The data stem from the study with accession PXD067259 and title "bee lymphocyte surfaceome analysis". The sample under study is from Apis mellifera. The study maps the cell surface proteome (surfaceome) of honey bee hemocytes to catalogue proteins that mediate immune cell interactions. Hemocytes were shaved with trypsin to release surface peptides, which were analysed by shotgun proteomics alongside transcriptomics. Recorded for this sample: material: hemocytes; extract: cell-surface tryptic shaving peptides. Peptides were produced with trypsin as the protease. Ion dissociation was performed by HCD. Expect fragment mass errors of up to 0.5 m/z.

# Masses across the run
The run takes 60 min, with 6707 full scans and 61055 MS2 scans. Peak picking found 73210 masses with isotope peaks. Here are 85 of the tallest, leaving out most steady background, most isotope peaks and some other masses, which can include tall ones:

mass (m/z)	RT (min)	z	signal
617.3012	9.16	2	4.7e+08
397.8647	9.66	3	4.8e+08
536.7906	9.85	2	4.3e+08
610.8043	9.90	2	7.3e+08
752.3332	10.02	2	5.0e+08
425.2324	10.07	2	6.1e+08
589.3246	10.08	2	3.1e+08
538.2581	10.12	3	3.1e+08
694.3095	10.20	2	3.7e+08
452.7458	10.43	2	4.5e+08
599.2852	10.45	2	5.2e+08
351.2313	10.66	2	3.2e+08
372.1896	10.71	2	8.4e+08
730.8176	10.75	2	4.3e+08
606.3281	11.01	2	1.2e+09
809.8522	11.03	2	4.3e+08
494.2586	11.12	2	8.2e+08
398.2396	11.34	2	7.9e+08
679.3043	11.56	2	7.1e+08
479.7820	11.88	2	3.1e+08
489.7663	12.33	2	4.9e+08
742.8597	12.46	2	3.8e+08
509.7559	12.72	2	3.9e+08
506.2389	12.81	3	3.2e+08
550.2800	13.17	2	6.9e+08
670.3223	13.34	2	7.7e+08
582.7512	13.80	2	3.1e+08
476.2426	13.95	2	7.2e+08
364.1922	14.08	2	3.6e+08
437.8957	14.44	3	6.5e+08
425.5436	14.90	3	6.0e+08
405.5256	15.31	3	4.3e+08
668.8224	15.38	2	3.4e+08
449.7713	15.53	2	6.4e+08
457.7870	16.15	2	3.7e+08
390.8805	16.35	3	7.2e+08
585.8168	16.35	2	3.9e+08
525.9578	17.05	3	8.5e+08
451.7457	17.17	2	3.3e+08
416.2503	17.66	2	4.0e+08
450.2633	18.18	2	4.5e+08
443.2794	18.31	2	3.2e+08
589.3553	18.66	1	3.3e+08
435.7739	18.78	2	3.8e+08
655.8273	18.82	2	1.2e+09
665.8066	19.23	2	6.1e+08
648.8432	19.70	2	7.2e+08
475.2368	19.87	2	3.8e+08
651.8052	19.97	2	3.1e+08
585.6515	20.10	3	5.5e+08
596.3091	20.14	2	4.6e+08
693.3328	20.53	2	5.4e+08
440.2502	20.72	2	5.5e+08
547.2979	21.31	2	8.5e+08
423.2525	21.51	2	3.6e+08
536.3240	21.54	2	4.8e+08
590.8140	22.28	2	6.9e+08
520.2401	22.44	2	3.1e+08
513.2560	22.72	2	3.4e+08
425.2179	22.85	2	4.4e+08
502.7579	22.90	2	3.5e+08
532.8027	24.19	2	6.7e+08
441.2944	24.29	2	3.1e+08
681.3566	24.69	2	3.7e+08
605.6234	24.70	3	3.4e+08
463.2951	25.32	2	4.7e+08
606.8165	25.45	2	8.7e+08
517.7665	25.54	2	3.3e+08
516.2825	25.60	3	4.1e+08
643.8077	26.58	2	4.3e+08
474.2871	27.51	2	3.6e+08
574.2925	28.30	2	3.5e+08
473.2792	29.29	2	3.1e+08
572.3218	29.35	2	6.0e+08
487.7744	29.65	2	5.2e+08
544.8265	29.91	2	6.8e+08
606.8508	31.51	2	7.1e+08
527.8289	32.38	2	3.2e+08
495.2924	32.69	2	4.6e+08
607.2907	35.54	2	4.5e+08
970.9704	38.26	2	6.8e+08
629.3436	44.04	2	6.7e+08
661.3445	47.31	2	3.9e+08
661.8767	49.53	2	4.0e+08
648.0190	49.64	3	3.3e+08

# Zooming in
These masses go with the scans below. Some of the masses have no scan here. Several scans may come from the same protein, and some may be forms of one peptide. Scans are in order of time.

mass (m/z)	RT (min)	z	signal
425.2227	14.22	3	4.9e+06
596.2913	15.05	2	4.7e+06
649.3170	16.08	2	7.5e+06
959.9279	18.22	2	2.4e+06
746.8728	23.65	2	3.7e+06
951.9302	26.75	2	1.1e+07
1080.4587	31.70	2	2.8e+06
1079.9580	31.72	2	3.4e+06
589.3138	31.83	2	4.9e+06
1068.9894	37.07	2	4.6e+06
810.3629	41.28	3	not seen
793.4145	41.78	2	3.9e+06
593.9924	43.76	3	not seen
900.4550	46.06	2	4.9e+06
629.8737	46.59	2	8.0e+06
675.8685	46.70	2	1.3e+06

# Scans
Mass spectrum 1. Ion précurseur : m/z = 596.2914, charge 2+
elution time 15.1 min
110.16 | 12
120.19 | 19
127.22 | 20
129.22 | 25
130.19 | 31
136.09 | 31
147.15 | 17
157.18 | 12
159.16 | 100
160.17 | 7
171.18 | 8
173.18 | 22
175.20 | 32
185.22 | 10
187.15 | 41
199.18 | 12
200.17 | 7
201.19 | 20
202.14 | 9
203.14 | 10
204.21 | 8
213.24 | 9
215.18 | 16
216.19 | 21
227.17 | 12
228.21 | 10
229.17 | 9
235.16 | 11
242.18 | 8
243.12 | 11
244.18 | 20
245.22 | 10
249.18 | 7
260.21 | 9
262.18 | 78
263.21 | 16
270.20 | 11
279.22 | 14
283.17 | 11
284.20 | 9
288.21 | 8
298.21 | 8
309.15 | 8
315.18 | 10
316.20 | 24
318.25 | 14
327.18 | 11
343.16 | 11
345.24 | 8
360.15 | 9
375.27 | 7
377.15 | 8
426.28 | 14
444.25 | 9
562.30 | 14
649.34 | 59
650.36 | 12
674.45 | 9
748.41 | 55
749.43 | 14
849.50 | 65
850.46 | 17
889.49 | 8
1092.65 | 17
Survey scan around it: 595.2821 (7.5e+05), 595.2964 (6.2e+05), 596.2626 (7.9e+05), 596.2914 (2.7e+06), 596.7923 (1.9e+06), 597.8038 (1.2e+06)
Interpreted peaks: 159.16 = imm. W, 262.18 = y2, 849.50 = y8, 649.34 = y6, 748.41 = y7, 175.20 = y1, 129.22 = a2, 244.18 = y2-H2O, 1092.65 = y10, 850.46 = y8 13C, 426.28 = b4-H2O, 749.43 = y7 13C, 562.30 = y5, 157.18 = b2, 650.36 = y6 13C, 343.16 = b3, 315.18 = a3, 444.25 = b4, 377.15 = y3
Best hit: VGWTVSNADSR (confidence 99%)
Protein: Aminopeptidase (LOC551518, A0A7M7L4N0)

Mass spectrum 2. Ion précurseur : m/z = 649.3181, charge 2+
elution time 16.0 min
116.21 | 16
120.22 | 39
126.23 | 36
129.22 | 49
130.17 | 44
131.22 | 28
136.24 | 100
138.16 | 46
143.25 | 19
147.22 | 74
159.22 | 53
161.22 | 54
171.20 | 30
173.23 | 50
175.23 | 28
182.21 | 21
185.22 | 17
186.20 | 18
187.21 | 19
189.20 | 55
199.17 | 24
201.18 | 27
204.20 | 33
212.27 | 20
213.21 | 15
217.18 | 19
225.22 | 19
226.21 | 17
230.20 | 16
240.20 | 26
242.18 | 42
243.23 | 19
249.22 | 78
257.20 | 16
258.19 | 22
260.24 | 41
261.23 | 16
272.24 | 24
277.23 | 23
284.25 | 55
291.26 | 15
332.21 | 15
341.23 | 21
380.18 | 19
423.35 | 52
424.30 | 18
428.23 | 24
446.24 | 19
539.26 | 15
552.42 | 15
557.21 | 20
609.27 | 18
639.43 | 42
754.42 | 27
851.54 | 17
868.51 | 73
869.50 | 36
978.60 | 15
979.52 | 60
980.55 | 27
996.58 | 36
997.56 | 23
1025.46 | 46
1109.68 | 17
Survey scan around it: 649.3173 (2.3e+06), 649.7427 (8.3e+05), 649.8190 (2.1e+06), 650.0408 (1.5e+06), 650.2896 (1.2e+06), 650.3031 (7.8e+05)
Interpreted peaks: 136.24 = imm. Y, 147.22 = y1, 868.51 = y7, 284.25 = b3-H2O, 189.20 = b2, 161.22 = a2, 423.35 = y3, 129.22 = y1-H2O, 639.43 = y5, 242.18 = y2-H2O, 260.24 = y2, 996.58 = y8, 869.50 = y7 13C, 171.20 = b2-H2O, 754.42 = y6, 997.56 = y8 13C, 424.30 = y3 13C, 1109.68 = y9, 552.42 = y4
Best hit: TSLQNDSEYLK (confidence 99%)
Protein: Lysosome-associated membrane glycoprotein 5 (LOC409495, A0A7M7R9E0)

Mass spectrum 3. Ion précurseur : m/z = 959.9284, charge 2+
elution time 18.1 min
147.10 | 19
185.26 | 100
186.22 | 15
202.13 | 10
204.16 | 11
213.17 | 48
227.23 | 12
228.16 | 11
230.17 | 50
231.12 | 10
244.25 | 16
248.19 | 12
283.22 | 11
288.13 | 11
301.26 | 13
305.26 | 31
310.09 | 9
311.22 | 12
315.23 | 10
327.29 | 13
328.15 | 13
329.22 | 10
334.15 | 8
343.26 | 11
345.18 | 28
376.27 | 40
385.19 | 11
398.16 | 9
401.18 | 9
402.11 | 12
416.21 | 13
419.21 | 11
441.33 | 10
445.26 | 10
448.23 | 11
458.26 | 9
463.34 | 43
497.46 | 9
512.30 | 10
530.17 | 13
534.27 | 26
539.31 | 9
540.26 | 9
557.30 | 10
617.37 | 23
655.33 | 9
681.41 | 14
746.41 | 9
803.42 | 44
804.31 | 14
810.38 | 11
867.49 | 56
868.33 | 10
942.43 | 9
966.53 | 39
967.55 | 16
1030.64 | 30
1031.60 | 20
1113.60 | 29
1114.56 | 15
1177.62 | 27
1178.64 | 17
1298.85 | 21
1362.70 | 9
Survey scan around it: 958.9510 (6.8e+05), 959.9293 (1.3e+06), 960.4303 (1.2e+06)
Interpreted peaks: 185.26 = a2, 867.49 = y9, 213.17 = b2, 463.34 = y5, 376.27 = y4, 305.26 = y3, 1030.64 = y10, 1177.62 = y11, 534.27 = y6, 1031.60 = y10 13C, 147.10 = y1, 1178.64 = y11 13C, 681.41 = y7, 327.29 = b3, 248.19 = y2, 810.38 = y8, 868.33 = y9 13C, 557.30 = b5, 540.26 = b5-NH3, 539.31 = b5-H2O, 1362.70 = y13
Best hit: VINDDGQFYGEM(ox)ASAGTK (confidence 99%)
Protein: Thioredoxin-like protein 1 (LOC550734, A0A7M7TFK6)

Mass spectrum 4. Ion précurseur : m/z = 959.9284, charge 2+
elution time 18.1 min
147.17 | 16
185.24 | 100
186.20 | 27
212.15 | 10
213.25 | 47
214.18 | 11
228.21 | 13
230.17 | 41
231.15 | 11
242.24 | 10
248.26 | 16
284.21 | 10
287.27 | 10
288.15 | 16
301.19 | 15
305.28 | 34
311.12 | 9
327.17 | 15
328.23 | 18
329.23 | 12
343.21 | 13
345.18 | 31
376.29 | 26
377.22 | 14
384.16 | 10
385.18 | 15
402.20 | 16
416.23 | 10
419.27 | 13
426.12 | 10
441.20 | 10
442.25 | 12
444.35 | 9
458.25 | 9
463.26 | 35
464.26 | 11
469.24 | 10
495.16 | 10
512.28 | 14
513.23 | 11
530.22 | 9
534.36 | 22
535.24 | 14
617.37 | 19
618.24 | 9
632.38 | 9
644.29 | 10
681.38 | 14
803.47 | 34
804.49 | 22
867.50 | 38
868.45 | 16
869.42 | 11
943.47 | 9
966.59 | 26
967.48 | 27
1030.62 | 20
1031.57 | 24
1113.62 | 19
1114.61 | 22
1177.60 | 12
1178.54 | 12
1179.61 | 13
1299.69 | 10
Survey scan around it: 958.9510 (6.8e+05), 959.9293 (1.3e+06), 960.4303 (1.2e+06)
Same precursor as scan 3 and at about the same time. Recurring here: that scan's y3, y4, y5, y6, y7, y9, y10 and y11.
Interpreted peaks: 185.24 = a2, 213.25 = b2, 867.50 = y9, 463.26 = y5, 305.28 = y3, 376.29 = y4, 534.36 = y6, 1030.62 = y10, 147.17 = y1, 868.45 = y9 13C, 248.26 = y2, 327.17 = b3, 681.38 = y7, 442.25 = b4, 1177.60 = y11, 464.26 = y5 13C, 287.27 = y3-H2O
Best hit: VINDDGQFYGEM(ox)ASAGTK (confidence 99%)
Protein: Thioredoxin-like protein 1 (LOC550734, A0A7M7TFK6)

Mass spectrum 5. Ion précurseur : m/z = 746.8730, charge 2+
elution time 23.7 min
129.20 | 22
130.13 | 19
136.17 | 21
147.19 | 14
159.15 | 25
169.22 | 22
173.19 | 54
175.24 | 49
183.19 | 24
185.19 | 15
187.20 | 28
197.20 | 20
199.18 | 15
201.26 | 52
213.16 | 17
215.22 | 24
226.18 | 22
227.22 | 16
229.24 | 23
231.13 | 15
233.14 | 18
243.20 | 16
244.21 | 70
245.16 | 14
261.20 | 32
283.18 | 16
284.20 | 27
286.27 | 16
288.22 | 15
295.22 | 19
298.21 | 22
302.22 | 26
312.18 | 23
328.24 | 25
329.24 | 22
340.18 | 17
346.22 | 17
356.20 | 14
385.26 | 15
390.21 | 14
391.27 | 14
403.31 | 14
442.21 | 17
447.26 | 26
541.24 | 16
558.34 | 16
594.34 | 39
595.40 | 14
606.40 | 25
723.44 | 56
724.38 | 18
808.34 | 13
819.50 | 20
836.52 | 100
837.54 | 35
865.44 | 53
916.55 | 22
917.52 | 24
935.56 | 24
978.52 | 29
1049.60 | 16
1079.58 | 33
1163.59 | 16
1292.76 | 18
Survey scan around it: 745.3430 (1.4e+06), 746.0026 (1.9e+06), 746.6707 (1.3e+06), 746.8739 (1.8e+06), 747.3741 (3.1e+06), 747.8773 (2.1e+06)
Interpreted peaks: 836.52 = y7, 723.44 = y6, 173.19 = a2, 201.26 = b2, 175.24 = y1, 594.34 = y5, 837.54 = y7 13C, 447.26 = y4, 302.22 = a3, 328.24 = y3-H2O, 917.52 = y8-H2O, 935.56 = y8, 183.19 = b2-H2O, 312.18 = b3-H2O, 819.50 = y7-NH3, 1292.76 = y11, 724.38 = y6 13C, 346.22 = y3, 1049.60 = y9, 1163.59 = y10, 558.34 = b5, 541.24 = b5-NH3, 595.40 = y5 13C
Best hit: VTENNVIEFTGNR (confidence 99%)
Protein: Alkylglycerone-phosphate synthase (LOC725343, A0A7M7MX03)

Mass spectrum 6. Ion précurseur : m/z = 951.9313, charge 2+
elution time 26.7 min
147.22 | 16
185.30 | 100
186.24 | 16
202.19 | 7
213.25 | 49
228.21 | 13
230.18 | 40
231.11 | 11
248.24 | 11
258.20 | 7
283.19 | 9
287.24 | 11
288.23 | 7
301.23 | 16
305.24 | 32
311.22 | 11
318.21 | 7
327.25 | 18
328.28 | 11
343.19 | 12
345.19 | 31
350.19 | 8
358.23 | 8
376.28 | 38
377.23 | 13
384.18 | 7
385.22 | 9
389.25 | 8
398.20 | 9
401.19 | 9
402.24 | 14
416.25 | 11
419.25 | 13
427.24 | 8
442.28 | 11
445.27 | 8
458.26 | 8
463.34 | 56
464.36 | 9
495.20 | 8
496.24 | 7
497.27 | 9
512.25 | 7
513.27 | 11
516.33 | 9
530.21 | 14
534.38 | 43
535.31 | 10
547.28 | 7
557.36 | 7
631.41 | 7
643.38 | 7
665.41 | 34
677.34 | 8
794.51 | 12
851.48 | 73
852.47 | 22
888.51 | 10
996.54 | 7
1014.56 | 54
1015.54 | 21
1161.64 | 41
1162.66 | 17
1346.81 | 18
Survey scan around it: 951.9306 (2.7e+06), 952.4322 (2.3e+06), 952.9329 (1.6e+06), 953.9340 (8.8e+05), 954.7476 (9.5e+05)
Relative to scan 3, this peptide measures about 15.99 Da lighter. Shared peaks include that scan's b3, b5, y1, y2, y3, y4, y5 and y6. Moved by the same mass: scan 3's y7 to 665.41, y8 to 794.51, y9 to 851.48, y10 to 1014.56, y11 to 1161.64.
Interpreted peaks: 185.30 = a2, 851.48 = y9, 463.34 = y5, 1014.56 = y10, 213.25 = b2, 534.38 = y6, 1161.64 = y11, 376.28 = y4, 665.41 = y7, 305.24 = y3, 852.47 = y9 13C, 1015.54 = y10 13C, 1346.81 = y13, 327.25 = b3, 1162.66 = y11 13C, 147.22 = y1, 377.23 = y4 13C, 794.51 = y8, 442.28 = b4, 248.24 = y2, 287.24 = y3-H2O, 535.31 = y6 13C, 464.36 = y5 13C, 516.33 = y6-H2O, 445.27 = y5-H2O, 358.23 = y4-H2O, 996.54 = y10-H2O, 557.36 = b5
Best hit: VINDDGQFYGEMASAGTK (confidence 99%)
Protein: Thioredoxin-like protein 1 (LOC550734, A0A7M7TFK6)

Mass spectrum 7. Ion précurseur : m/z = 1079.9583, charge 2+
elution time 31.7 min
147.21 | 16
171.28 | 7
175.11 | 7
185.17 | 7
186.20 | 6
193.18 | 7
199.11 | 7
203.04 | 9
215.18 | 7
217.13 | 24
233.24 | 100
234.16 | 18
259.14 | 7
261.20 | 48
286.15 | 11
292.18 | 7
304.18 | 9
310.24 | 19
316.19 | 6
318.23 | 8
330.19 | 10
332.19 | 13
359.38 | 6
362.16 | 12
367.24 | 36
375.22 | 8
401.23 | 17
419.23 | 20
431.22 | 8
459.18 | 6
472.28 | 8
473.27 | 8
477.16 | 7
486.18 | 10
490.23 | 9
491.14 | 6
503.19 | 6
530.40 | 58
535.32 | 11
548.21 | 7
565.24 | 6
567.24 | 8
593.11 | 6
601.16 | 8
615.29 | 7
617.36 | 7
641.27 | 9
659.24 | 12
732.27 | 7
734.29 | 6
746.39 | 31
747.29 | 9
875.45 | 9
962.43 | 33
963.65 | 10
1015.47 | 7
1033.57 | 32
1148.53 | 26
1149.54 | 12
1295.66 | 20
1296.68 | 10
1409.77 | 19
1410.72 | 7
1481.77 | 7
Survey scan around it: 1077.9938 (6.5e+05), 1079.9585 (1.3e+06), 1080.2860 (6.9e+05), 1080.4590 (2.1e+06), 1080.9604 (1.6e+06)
Interpreted peaks: 233.24 = a2, 530.40 = y4, 261.20 = b2, 367.24 = y3, 962.43 = y8, 1033.57 = y9, 746.39 = y6, 1148.53 = y10, 1295.66 = y11, 310.24 = y2, 1409.77 = y12, 147.21 = y1, 1149.54 = y10 13C, 659.24 = y5, 362.16 = b3, 1296.68 = y11 13C, 875.45 = y7, 747.29 = y6 13C, 641.27 = y5-H2O, 292.18 = y2-H2O, 1410.72 = y12 13C, 477.16 = b4, 1015.47 = y9-H2O, 459.18 = b4-H2O
Best hit: FLTDSDANFDASESEYGYK (confidence 99%)
Protein: Aminopeptidase (LOC551518, A0A7M7L4N0)

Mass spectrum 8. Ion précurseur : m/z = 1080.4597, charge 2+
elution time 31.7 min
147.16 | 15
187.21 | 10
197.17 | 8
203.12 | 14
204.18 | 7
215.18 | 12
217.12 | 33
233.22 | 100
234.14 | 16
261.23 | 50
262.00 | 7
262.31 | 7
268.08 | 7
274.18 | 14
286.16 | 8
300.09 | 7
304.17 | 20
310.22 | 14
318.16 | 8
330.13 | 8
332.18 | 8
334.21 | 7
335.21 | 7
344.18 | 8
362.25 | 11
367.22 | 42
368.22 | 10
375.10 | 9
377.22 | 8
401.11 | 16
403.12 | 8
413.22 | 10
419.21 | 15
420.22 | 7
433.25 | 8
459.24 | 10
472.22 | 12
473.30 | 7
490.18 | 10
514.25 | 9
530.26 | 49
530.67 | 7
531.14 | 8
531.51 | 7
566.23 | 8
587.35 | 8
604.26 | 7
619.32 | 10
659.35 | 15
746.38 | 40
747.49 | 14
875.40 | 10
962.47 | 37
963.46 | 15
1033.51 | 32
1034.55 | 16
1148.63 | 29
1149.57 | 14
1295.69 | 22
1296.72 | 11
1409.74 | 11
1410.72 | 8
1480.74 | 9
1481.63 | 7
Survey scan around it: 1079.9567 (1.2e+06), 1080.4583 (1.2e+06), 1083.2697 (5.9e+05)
Interpreted peaks: 233.22 = a2, 261.23 = b2, 530.26 = y4, 367.22 = y3, 746.38 = y6, 962.47 = y8, 1033.51 = y9, 1148.63 = y10, 1295.69 = y11, 1034.55 = y9 13C, 659.35 = y5, 963.46 = y8 13C, 147.16 = y1, 747.49 = y6 13C, 1149.57 = y10 13C, 310.22 = y2, 362.25 = b3, 1409.74 = y12, 1296.72 = y11 13C, 459.24 = b4-H2O, 368.22 = y3 13C, 875.40 = y7, 1480.74 = y13, 1410.72 = y12 13C, 344.18 = b3-H2O, 1481.63 = y13 13C, 334.21 = a3
Best hit: FLTDSDANFDASESEYGYK picked at isotope +1 (confidence 99%)
Protein: Aminopeptidase (LOC551518, A0A7M7L4N0)

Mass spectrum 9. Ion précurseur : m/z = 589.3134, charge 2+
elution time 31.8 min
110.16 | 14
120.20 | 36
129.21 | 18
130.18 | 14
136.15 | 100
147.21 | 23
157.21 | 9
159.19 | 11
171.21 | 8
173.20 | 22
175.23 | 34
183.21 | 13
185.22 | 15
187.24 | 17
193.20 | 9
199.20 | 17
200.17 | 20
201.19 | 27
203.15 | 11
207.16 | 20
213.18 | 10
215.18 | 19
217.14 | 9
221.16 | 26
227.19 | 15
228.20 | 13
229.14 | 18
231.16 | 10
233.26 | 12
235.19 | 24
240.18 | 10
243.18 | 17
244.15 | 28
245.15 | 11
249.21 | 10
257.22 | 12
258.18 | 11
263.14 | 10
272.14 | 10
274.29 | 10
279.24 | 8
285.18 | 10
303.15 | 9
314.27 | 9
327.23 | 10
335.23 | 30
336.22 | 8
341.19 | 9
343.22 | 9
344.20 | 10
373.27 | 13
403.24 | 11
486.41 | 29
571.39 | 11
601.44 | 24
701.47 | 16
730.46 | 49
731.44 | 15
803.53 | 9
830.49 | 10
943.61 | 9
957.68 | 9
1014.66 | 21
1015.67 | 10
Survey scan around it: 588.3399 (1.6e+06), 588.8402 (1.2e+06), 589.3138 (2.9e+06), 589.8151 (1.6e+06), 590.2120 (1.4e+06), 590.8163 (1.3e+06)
Interpreted peaks: 730.46 = y6, 175.23 = y1, 335.23 = b3, 486.41 = y4, 221.16 = b2, 601.44 = y5, 1014.66 = y9, 731.44 = y6 13C, 373.27 = y3, 257.22 = y2-NH3, 203.15 = b2-H2O, 274.29 = y2, 1015.67 = y9 13C, 193.20 = a2, 157.21 = y1-H2O, 957.68 = y8
Best hit: YGNIEDLVVR (confidence 99%)
Protein: Alkylglycerone-phosphate synthase (LOC725343, A0A7M7MX03)

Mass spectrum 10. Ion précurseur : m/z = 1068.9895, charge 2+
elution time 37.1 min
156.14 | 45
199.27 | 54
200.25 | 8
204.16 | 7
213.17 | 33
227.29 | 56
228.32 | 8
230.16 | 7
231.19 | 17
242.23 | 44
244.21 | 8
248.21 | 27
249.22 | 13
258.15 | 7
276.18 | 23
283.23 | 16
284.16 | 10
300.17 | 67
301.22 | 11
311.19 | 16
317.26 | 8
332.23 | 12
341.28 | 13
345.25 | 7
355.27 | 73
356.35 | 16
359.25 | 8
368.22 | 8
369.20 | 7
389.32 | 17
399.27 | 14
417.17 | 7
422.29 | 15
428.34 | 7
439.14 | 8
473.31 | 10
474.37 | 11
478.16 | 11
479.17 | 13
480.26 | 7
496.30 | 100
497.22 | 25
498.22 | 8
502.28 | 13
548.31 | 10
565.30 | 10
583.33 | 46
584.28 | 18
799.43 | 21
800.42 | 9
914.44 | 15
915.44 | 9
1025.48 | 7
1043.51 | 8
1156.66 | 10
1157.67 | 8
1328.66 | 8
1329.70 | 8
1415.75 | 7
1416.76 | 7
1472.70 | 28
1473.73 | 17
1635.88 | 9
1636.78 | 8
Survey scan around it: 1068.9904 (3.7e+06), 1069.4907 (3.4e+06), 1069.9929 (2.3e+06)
Interpreted peaks: 496.30 = y5, 355.27 = b3, 300.17 = y3, 227.29 = b2, 199.27 = a2, 583.33 = y6, 156.14 = y1, 213.17 = y2, 1472.70 = y15, 497.22 = y5 13C, 799.43 = y8, 584.28 = y6 13C, 1473.73 = y15 13C, 356.35 = b3 13C, 914.44 = y9, 399.27 = y4, 502.28 = b4, 474.37 = a4, 1156.66 = y11, 565.30 = y6-H2O, 800.42 = y8 13C, 915.44 = y9 13C, 1635.88 = y16, 1157.67 = y11 13C, 1329.70 = y13 13C, 1328.66 = y13, 1043.51 = y10, 1636.78 = y16 13C, 1025.48 = y10-H2O, 1416.76 = y14 13C, 1415.75 = y14
Best hit: ILQFYGSGDLEDSESPVSGH (confidence 99%)
Protein: Thioredoxin-like protein 1 (LOC550734, A0A7M7TFK6)

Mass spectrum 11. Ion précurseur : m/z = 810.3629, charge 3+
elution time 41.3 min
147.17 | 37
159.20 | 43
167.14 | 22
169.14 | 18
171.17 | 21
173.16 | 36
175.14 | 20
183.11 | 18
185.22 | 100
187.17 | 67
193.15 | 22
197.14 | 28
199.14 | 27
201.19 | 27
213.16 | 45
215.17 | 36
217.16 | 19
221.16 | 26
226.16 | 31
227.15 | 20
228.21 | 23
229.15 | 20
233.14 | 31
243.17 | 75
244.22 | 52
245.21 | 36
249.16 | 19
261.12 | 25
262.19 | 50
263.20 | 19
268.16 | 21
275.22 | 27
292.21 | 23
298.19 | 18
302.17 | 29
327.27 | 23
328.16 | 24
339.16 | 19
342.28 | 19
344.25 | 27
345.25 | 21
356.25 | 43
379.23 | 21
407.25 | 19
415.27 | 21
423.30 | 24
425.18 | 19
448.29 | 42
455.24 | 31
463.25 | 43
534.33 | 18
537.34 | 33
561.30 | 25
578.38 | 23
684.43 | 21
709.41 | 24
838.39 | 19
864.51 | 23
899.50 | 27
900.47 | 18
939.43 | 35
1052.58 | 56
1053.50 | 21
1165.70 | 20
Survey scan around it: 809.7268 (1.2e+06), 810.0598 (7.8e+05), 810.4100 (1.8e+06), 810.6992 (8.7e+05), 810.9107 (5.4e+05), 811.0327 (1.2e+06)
Interpreted peaks: 187.17 = b2, 159.20 = a2, 147.17 = y1, 537.34 = y4, 226.16 = b3-H2O, 899.50 = y7, 561.30 = b6-H2O, 709.41 = b14++, 423.30 = y3, 864.51 = b17-H2O++, 684.43 = y5, 379.23 = a4, 407.25 = b4, 838.39 = b9-H2O, 900.47 = y7 13C, 169.14 = b2-H2O
Best hit: DAGYATGYGEDETSLNTFNYLK (confidence 90%)
Protein: Uncharacterized protein LOC408329 (LOC408329, A0A7M7R653)

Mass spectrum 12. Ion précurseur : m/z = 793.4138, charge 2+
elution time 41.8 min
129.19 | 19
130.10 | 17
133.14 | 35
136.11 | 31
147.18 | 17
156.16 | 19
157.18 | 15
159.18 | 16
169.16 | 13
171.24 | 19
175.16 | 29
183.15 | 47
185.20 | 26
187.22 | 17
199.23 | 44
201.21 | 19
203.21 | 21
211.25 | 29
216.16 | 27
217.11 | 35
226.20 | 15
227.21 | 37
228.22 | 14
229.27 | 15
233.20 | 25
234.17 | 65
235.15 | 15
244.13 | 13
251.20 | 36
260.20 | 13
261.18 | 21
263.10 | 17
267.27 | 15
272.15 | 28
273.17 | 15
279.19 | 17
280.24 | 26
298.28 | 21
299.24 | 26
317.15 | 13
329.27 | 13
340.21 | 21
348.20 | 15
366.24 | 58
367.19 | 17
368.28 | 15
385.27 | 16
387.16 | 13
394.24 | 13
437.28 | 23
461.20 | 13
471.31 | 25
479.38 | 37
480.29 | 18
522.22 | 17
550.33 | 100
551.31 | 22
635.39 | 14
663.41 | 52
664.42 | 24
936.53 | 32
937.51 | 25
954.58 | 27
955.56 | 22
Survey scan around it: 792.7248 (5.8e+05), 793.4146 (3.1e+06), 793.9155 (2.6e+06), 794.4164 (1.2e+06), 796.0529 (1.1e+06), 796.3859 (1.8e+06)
Interpreted peaks: 550.33 = b5, 234.17 = y2, 366.24 = b3, 663.41 = b6, 479.38 = b4, 217.11 = y2-NH3, 133.14 = y1, 936.53 = b9-H2O, 211.25 = b2-H2O, 216.16 = y2-H2O, 954.58 = b9, 664.42 = b6 13C, 551.31 = b5 13C, 201.21 = a2, 367.19 = b3 13C, 229.27 = b2, 348.20 = b3-H2O, 635.39 = a6, 317.15 = y3-H2O
Best hit: IDHLAIFGSPISTTN (confidence 99%)
Protein: Thioredoxin-like protein 1 (LOC550734, A0A7M7TFK6)

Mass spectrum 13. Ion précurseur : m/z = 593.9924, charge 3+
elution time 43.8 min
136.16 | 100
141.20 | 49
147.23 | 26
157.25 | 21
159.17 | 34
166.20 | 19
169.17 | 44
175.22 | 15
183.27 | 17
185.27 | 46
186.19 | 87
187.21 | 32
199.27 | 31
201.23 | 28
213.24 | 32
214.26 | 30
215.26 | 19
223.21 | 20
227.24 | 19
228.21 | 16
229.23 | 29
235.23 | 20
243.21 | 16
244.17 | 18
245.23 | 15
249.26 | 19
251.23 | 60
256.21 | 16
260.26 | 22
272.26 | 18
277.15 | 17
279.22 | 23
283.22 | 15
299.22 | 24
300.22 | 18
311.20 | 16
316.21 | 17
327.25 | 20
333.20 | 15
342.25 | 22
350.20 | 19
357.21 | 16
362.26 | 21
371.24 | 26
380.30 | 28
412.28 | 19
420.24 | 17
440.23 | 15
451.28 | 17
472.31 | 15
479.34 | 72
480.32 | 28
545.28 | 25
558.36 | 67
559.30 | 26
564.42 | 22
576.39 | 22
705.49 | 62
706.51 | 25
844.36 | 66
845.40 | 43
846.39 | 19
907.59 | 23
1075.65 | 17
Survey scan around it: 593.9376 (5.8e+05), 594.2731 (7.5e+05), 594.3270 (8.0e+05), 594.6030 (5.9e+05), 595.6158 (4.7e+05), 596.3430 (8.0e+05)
Interpreted peaks: 479.34 = b4, 558.36 = y5, 705.49 = y6 or b6, 251.23 = b2, 480.32 = b4 13C, 380.30 = b3, 147.23 = y1, 559.30 = y5 13C, 907.59 = y8, 260.26 = y2, 564.42 = a5, 362.26 = b3-H2O, 223.21 = a2, 1075.65 = y10 or b10, 243.21 = y2-NH3
Best hit: HLEVILPASDFPSNLK (confidence 99%)
Protein: Lysosome-associated membrane glycoprotein 5 (LOC409495, A0A7M7R9E0)

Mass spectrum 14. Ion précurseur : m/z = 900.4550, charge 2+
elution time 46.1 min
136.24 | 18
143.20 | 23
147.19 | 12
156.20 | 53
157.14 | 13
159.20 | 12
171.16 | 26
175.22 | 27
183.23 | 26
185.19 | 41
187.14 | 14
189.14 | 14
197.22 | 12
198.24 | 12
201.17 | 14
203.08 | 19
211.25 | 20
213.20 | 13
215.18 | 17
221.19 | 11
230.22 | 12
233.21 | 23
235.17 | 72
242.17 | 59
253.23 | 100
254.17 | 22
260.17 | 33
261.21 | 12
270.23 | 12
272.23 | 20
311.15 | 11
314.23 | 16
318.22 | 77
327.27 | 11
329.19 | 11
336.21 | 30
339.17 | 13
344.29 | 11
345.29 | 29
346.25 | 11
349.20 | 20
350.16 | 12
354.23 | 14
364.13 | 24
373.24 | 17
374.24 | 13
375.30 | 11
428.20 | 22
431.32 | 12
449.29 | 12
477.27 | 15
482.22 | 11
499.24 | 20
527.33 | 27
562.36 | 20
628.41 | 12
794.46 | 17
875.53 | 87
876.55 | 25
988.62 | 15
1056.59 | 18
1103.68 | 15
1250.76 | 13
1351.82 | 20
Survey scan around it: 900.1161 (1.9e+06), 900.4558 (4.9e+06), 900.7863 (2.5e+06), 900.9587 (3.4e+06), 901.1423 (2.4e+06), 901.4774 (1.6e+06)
Interpreted peaks: 875.53 = y8, 318.22 = b3-H2O, 336.21 = b3, 171.16 = b2-H2O, 876.55 = y8 13C, 349.20 = y3, 562.36 = y5, 1351.82 = y12, 794.46 = b7-H2O, 988.62 = y9, 1103.68 = y10, 189.14 = b2, 1250.76 = y11, 147.19 = y1, 431.32 = b4-H2O or y4-NH3, 449.29 = b4, 230.22 = y2-H2O
Best hit: TSFITFDIPTDNVTTK (confidence 99%)
Protein: Lysosome-associated membrane glycoprotein 5 (LOC409495, A0A7M7R9E0)

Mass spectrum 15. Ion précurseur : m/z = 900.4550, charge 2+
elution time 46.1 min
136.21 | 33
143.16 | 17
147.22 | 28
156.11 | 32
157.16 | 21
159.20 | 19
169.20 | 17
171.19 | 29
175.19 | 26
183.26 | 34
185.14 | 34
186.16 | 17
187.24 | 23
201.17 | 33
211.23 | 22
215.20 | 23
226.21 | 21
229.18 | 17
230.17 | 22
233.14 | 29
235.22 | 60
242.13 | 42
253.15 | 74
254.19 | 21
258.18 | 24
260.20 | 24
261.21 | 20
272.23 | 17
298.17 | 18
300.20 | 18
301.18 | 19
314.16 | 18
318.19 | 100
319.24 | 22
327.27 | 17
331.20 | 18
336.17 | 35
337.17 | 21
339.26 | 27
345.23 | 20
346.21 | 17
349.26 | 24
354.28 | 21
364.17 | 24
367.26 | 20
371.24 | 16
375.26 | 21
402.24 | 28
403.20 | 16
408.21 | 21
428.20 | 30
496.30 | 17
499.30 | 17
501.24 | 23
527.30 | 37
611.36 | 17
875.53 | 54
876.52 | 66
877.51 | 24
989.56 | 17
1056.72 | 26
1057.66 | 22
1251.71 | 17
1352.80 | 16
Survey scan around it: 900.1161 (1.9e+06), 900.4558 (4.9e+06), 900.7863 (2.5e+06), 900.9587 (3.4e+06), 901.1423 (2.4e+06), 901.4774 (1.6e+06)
Same precursor as scan 14 and at about the same time. Recurring here: that scan's b3, y1, y3 and y8.
Interpreted peaks: 318.19 = b3-H2O, 875.53 = y8, 336.17 = b3, 171.19 = b2-H2O, 147.22 = y1, 349.26 = y3, 230.17 = y2-H2O, 331.20 = y3-H2O, 1352.80 = b12
Best hit: TSFITFDIPTDNVTTK (confidence 90%)
Protein: Lysosome-associated membrane glycoprotein 5 (LOC409495, A0A7M7R9E0)

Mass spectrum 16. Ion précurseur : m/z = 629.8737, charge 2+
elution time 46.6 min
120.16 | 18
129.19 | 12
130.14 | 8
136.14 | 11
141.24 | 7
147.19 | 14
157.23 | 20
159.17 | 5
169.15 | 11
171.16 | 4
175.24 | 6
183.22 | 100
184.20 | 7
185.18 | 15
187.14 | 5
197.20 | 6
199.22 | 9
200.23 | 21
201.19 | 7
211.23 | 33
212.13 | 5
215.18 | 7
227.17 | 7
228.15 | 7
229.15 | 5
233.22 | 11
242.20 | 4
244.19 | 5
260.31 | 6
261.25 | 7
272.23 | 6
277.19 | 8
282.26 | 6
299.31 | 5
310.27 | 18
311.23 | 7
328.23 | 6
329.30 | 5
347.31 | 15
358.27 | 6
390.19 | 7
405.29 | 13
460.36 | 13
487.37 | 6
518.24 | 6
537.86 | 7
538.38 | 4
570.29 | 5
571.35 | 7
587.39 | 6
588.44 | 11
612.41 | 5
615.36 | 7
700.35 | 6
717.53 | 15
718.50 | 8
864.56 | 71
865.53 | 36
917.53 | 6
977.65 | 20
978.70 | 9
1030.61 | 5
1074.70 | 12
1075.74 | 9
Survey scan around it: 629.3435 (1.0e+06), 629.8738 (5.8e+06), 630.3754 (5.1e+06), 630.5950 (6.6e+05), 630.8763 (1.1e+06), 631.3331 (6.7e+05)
Interpreted peaks: 864.56 = y7, 865.53 = y7 13C, 977.65 = y8, 157.23 = a2, 120.16 = imm. F, 185.18 = b2, 717.53 = y6, 347.31 = y3, 147.19 = y1, 460.36 = y4, 129.19 = y1-H2O, 1074.70 = y9, 588.44 = y5, 978.70 = y8 13C, 1075.74 = y9 13C, 718.50 = y6 13C, 537.86 = y9++, 571.35 = y5-NH3, 282.26 = b3, 260.31 = y2, 242.20 = y2-H2O
Best hit: IAPIFEQLSLK (confidence 99%)
Protein: Thioredoxin-like protein 1 (LOC550734, A0A7M7TFK6)

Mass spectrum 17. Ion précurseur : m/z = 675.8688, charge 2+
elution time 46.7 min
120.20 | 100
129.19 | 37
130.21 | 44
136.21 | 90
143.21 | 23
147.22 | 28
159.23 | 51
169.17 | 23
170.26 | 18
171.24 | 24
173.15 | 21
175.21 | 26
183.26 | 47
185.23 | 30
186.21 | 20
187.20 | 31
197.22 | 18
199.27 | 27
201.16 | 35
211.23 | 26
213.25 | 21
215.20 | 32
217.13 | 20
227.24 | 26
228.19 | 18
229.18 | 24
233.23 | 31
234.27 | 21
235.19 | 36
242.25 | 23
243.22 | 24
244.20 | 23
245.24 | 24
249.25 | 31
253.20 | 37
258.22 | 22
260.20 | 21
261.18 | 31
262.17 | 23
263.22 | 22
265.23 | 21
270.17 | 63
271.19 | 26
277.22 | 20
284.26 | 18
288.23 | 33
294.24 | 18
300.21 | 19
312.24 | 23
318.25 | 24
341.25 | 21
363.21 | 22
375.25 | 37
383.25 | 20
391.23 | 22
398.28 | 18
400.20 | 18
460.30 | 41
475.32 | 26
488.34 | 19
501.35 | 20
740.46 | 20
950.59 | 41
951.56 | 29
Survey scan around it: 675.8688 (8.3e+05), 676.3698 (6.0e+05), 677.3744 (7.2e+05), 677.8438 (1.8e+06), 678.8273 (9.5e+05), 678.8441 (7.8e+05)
Interpreted peaks: 136.21 = imm. Y, 270.17 = b2-H2O, 950.59 = y8, 129.19 = y1-H2O, 288.23 = b2, 951.56 = y8 13C, 147.22 = y1, 245.24 = y2-NH3, 363.21 = y3, 260.20 = a2, 740.46 = y6, 383.25 = b3-H2O
Best hit: WTIPITYITDK (confidence 99%)
Protein: Aminopeptidase (LOC551518, A0A7M7L4N0)

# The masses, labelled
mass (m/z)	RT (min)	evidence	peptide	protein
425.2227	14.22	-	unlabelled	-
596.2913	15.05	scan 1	VGWTVSNADSR	Aminopeptidase (A0A7M7L4N0)
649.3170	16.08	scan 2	TSLQNDSEYLK	Lysosome-associated membrane glycoprotein 5 (A0A7M7R9E0)
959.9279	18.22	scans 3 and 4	VINDDGQFYGEM(ox)ASAGTK	Thioredoxin-like protein 1 (A0A7M7TFK6)
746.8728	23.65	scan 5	VTENNVIEFTGNR	Alkylglycerone-phosphate synthase (A0A7M7MX03)
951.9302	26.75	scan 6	VINDDGQFYGEMASAGTK	Thioredoxin-like protein 1 (A0A7M7TFK6)
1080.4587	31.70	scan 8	FLTDSDANFDASESEYGYK picked at isotope +1	Aminopeptidase (A0A7M7L4N0)
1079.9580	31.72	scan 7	FLTDSDANFDASESEYGYK	Aminopeptidase (A0A7M7L4N0)
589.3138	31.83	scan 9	YGNIEDLVVR	Alkylglycerone-phosphate synthase (A0A7M7MX03)
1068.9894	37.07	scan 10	ILQFYGSGDLEDSESPVSGH	Thioredoxin-like protein 1 (A0A7M7TFK6)
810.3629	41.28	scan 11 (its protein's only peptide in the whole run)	DAGYATGYGEDETSLNTFNYLK	Uncharacterized protein LOC408329 (A0A7M7R653) (rests on one peptide)
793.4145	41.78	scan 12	IDHLAIFGSPISTTN	Thioredoxin-like protein 1 (A0A7M7TFK6)
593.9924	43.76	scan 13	HLEVILPASDFPSNLK	Lysosome-associated membrane glycoprotein 5 (A0A7M7R9E0)
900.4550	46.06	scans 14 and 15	TSFITFDIPTDNVTTK	Lysosome-associated membrane glycoprotein 5 (A0A7M7R9E0)
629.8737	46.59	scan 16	IAPIFEQLSLK	Thioredoxin-like protein 1 (A0A7M7TFK6)
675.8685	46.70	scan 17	WTIPITYITDK	Aminopeptidase (A0A7M7L4N0)

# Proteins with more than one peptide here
- Scans 1, 7, 8 and 17: 3 peptides of Aminopeptidase (LOC551518, A0A7M7L4N0). These scans cover residues 565-594 and 734-744 of its 965 residues.
- Scans 2, 13, 14 and 15: 3 peptides of Lysosome-associated membrane glycoprotein 5 (LOC409495, A0A7M7R9E0). These scans cover residues 38-48, 168-183 and 226-241 of its 351 residues.
- Scans 3, 4, 6, 10, 12 and 16: 4 peptides of Thioredoxin-like protein 1 (LOC550734, A0A7M7TFK6). These scans cover residues 6-23, 40-50, 103-122 and 258-272 of its 287 residues.
- Scans 5 and 9: 2 peptides of Alkylglycerone-phosphate synthase (LOC725343, A0A7M7MX03). These scans cover residues 48-60 and 267-276 of its 610 residues.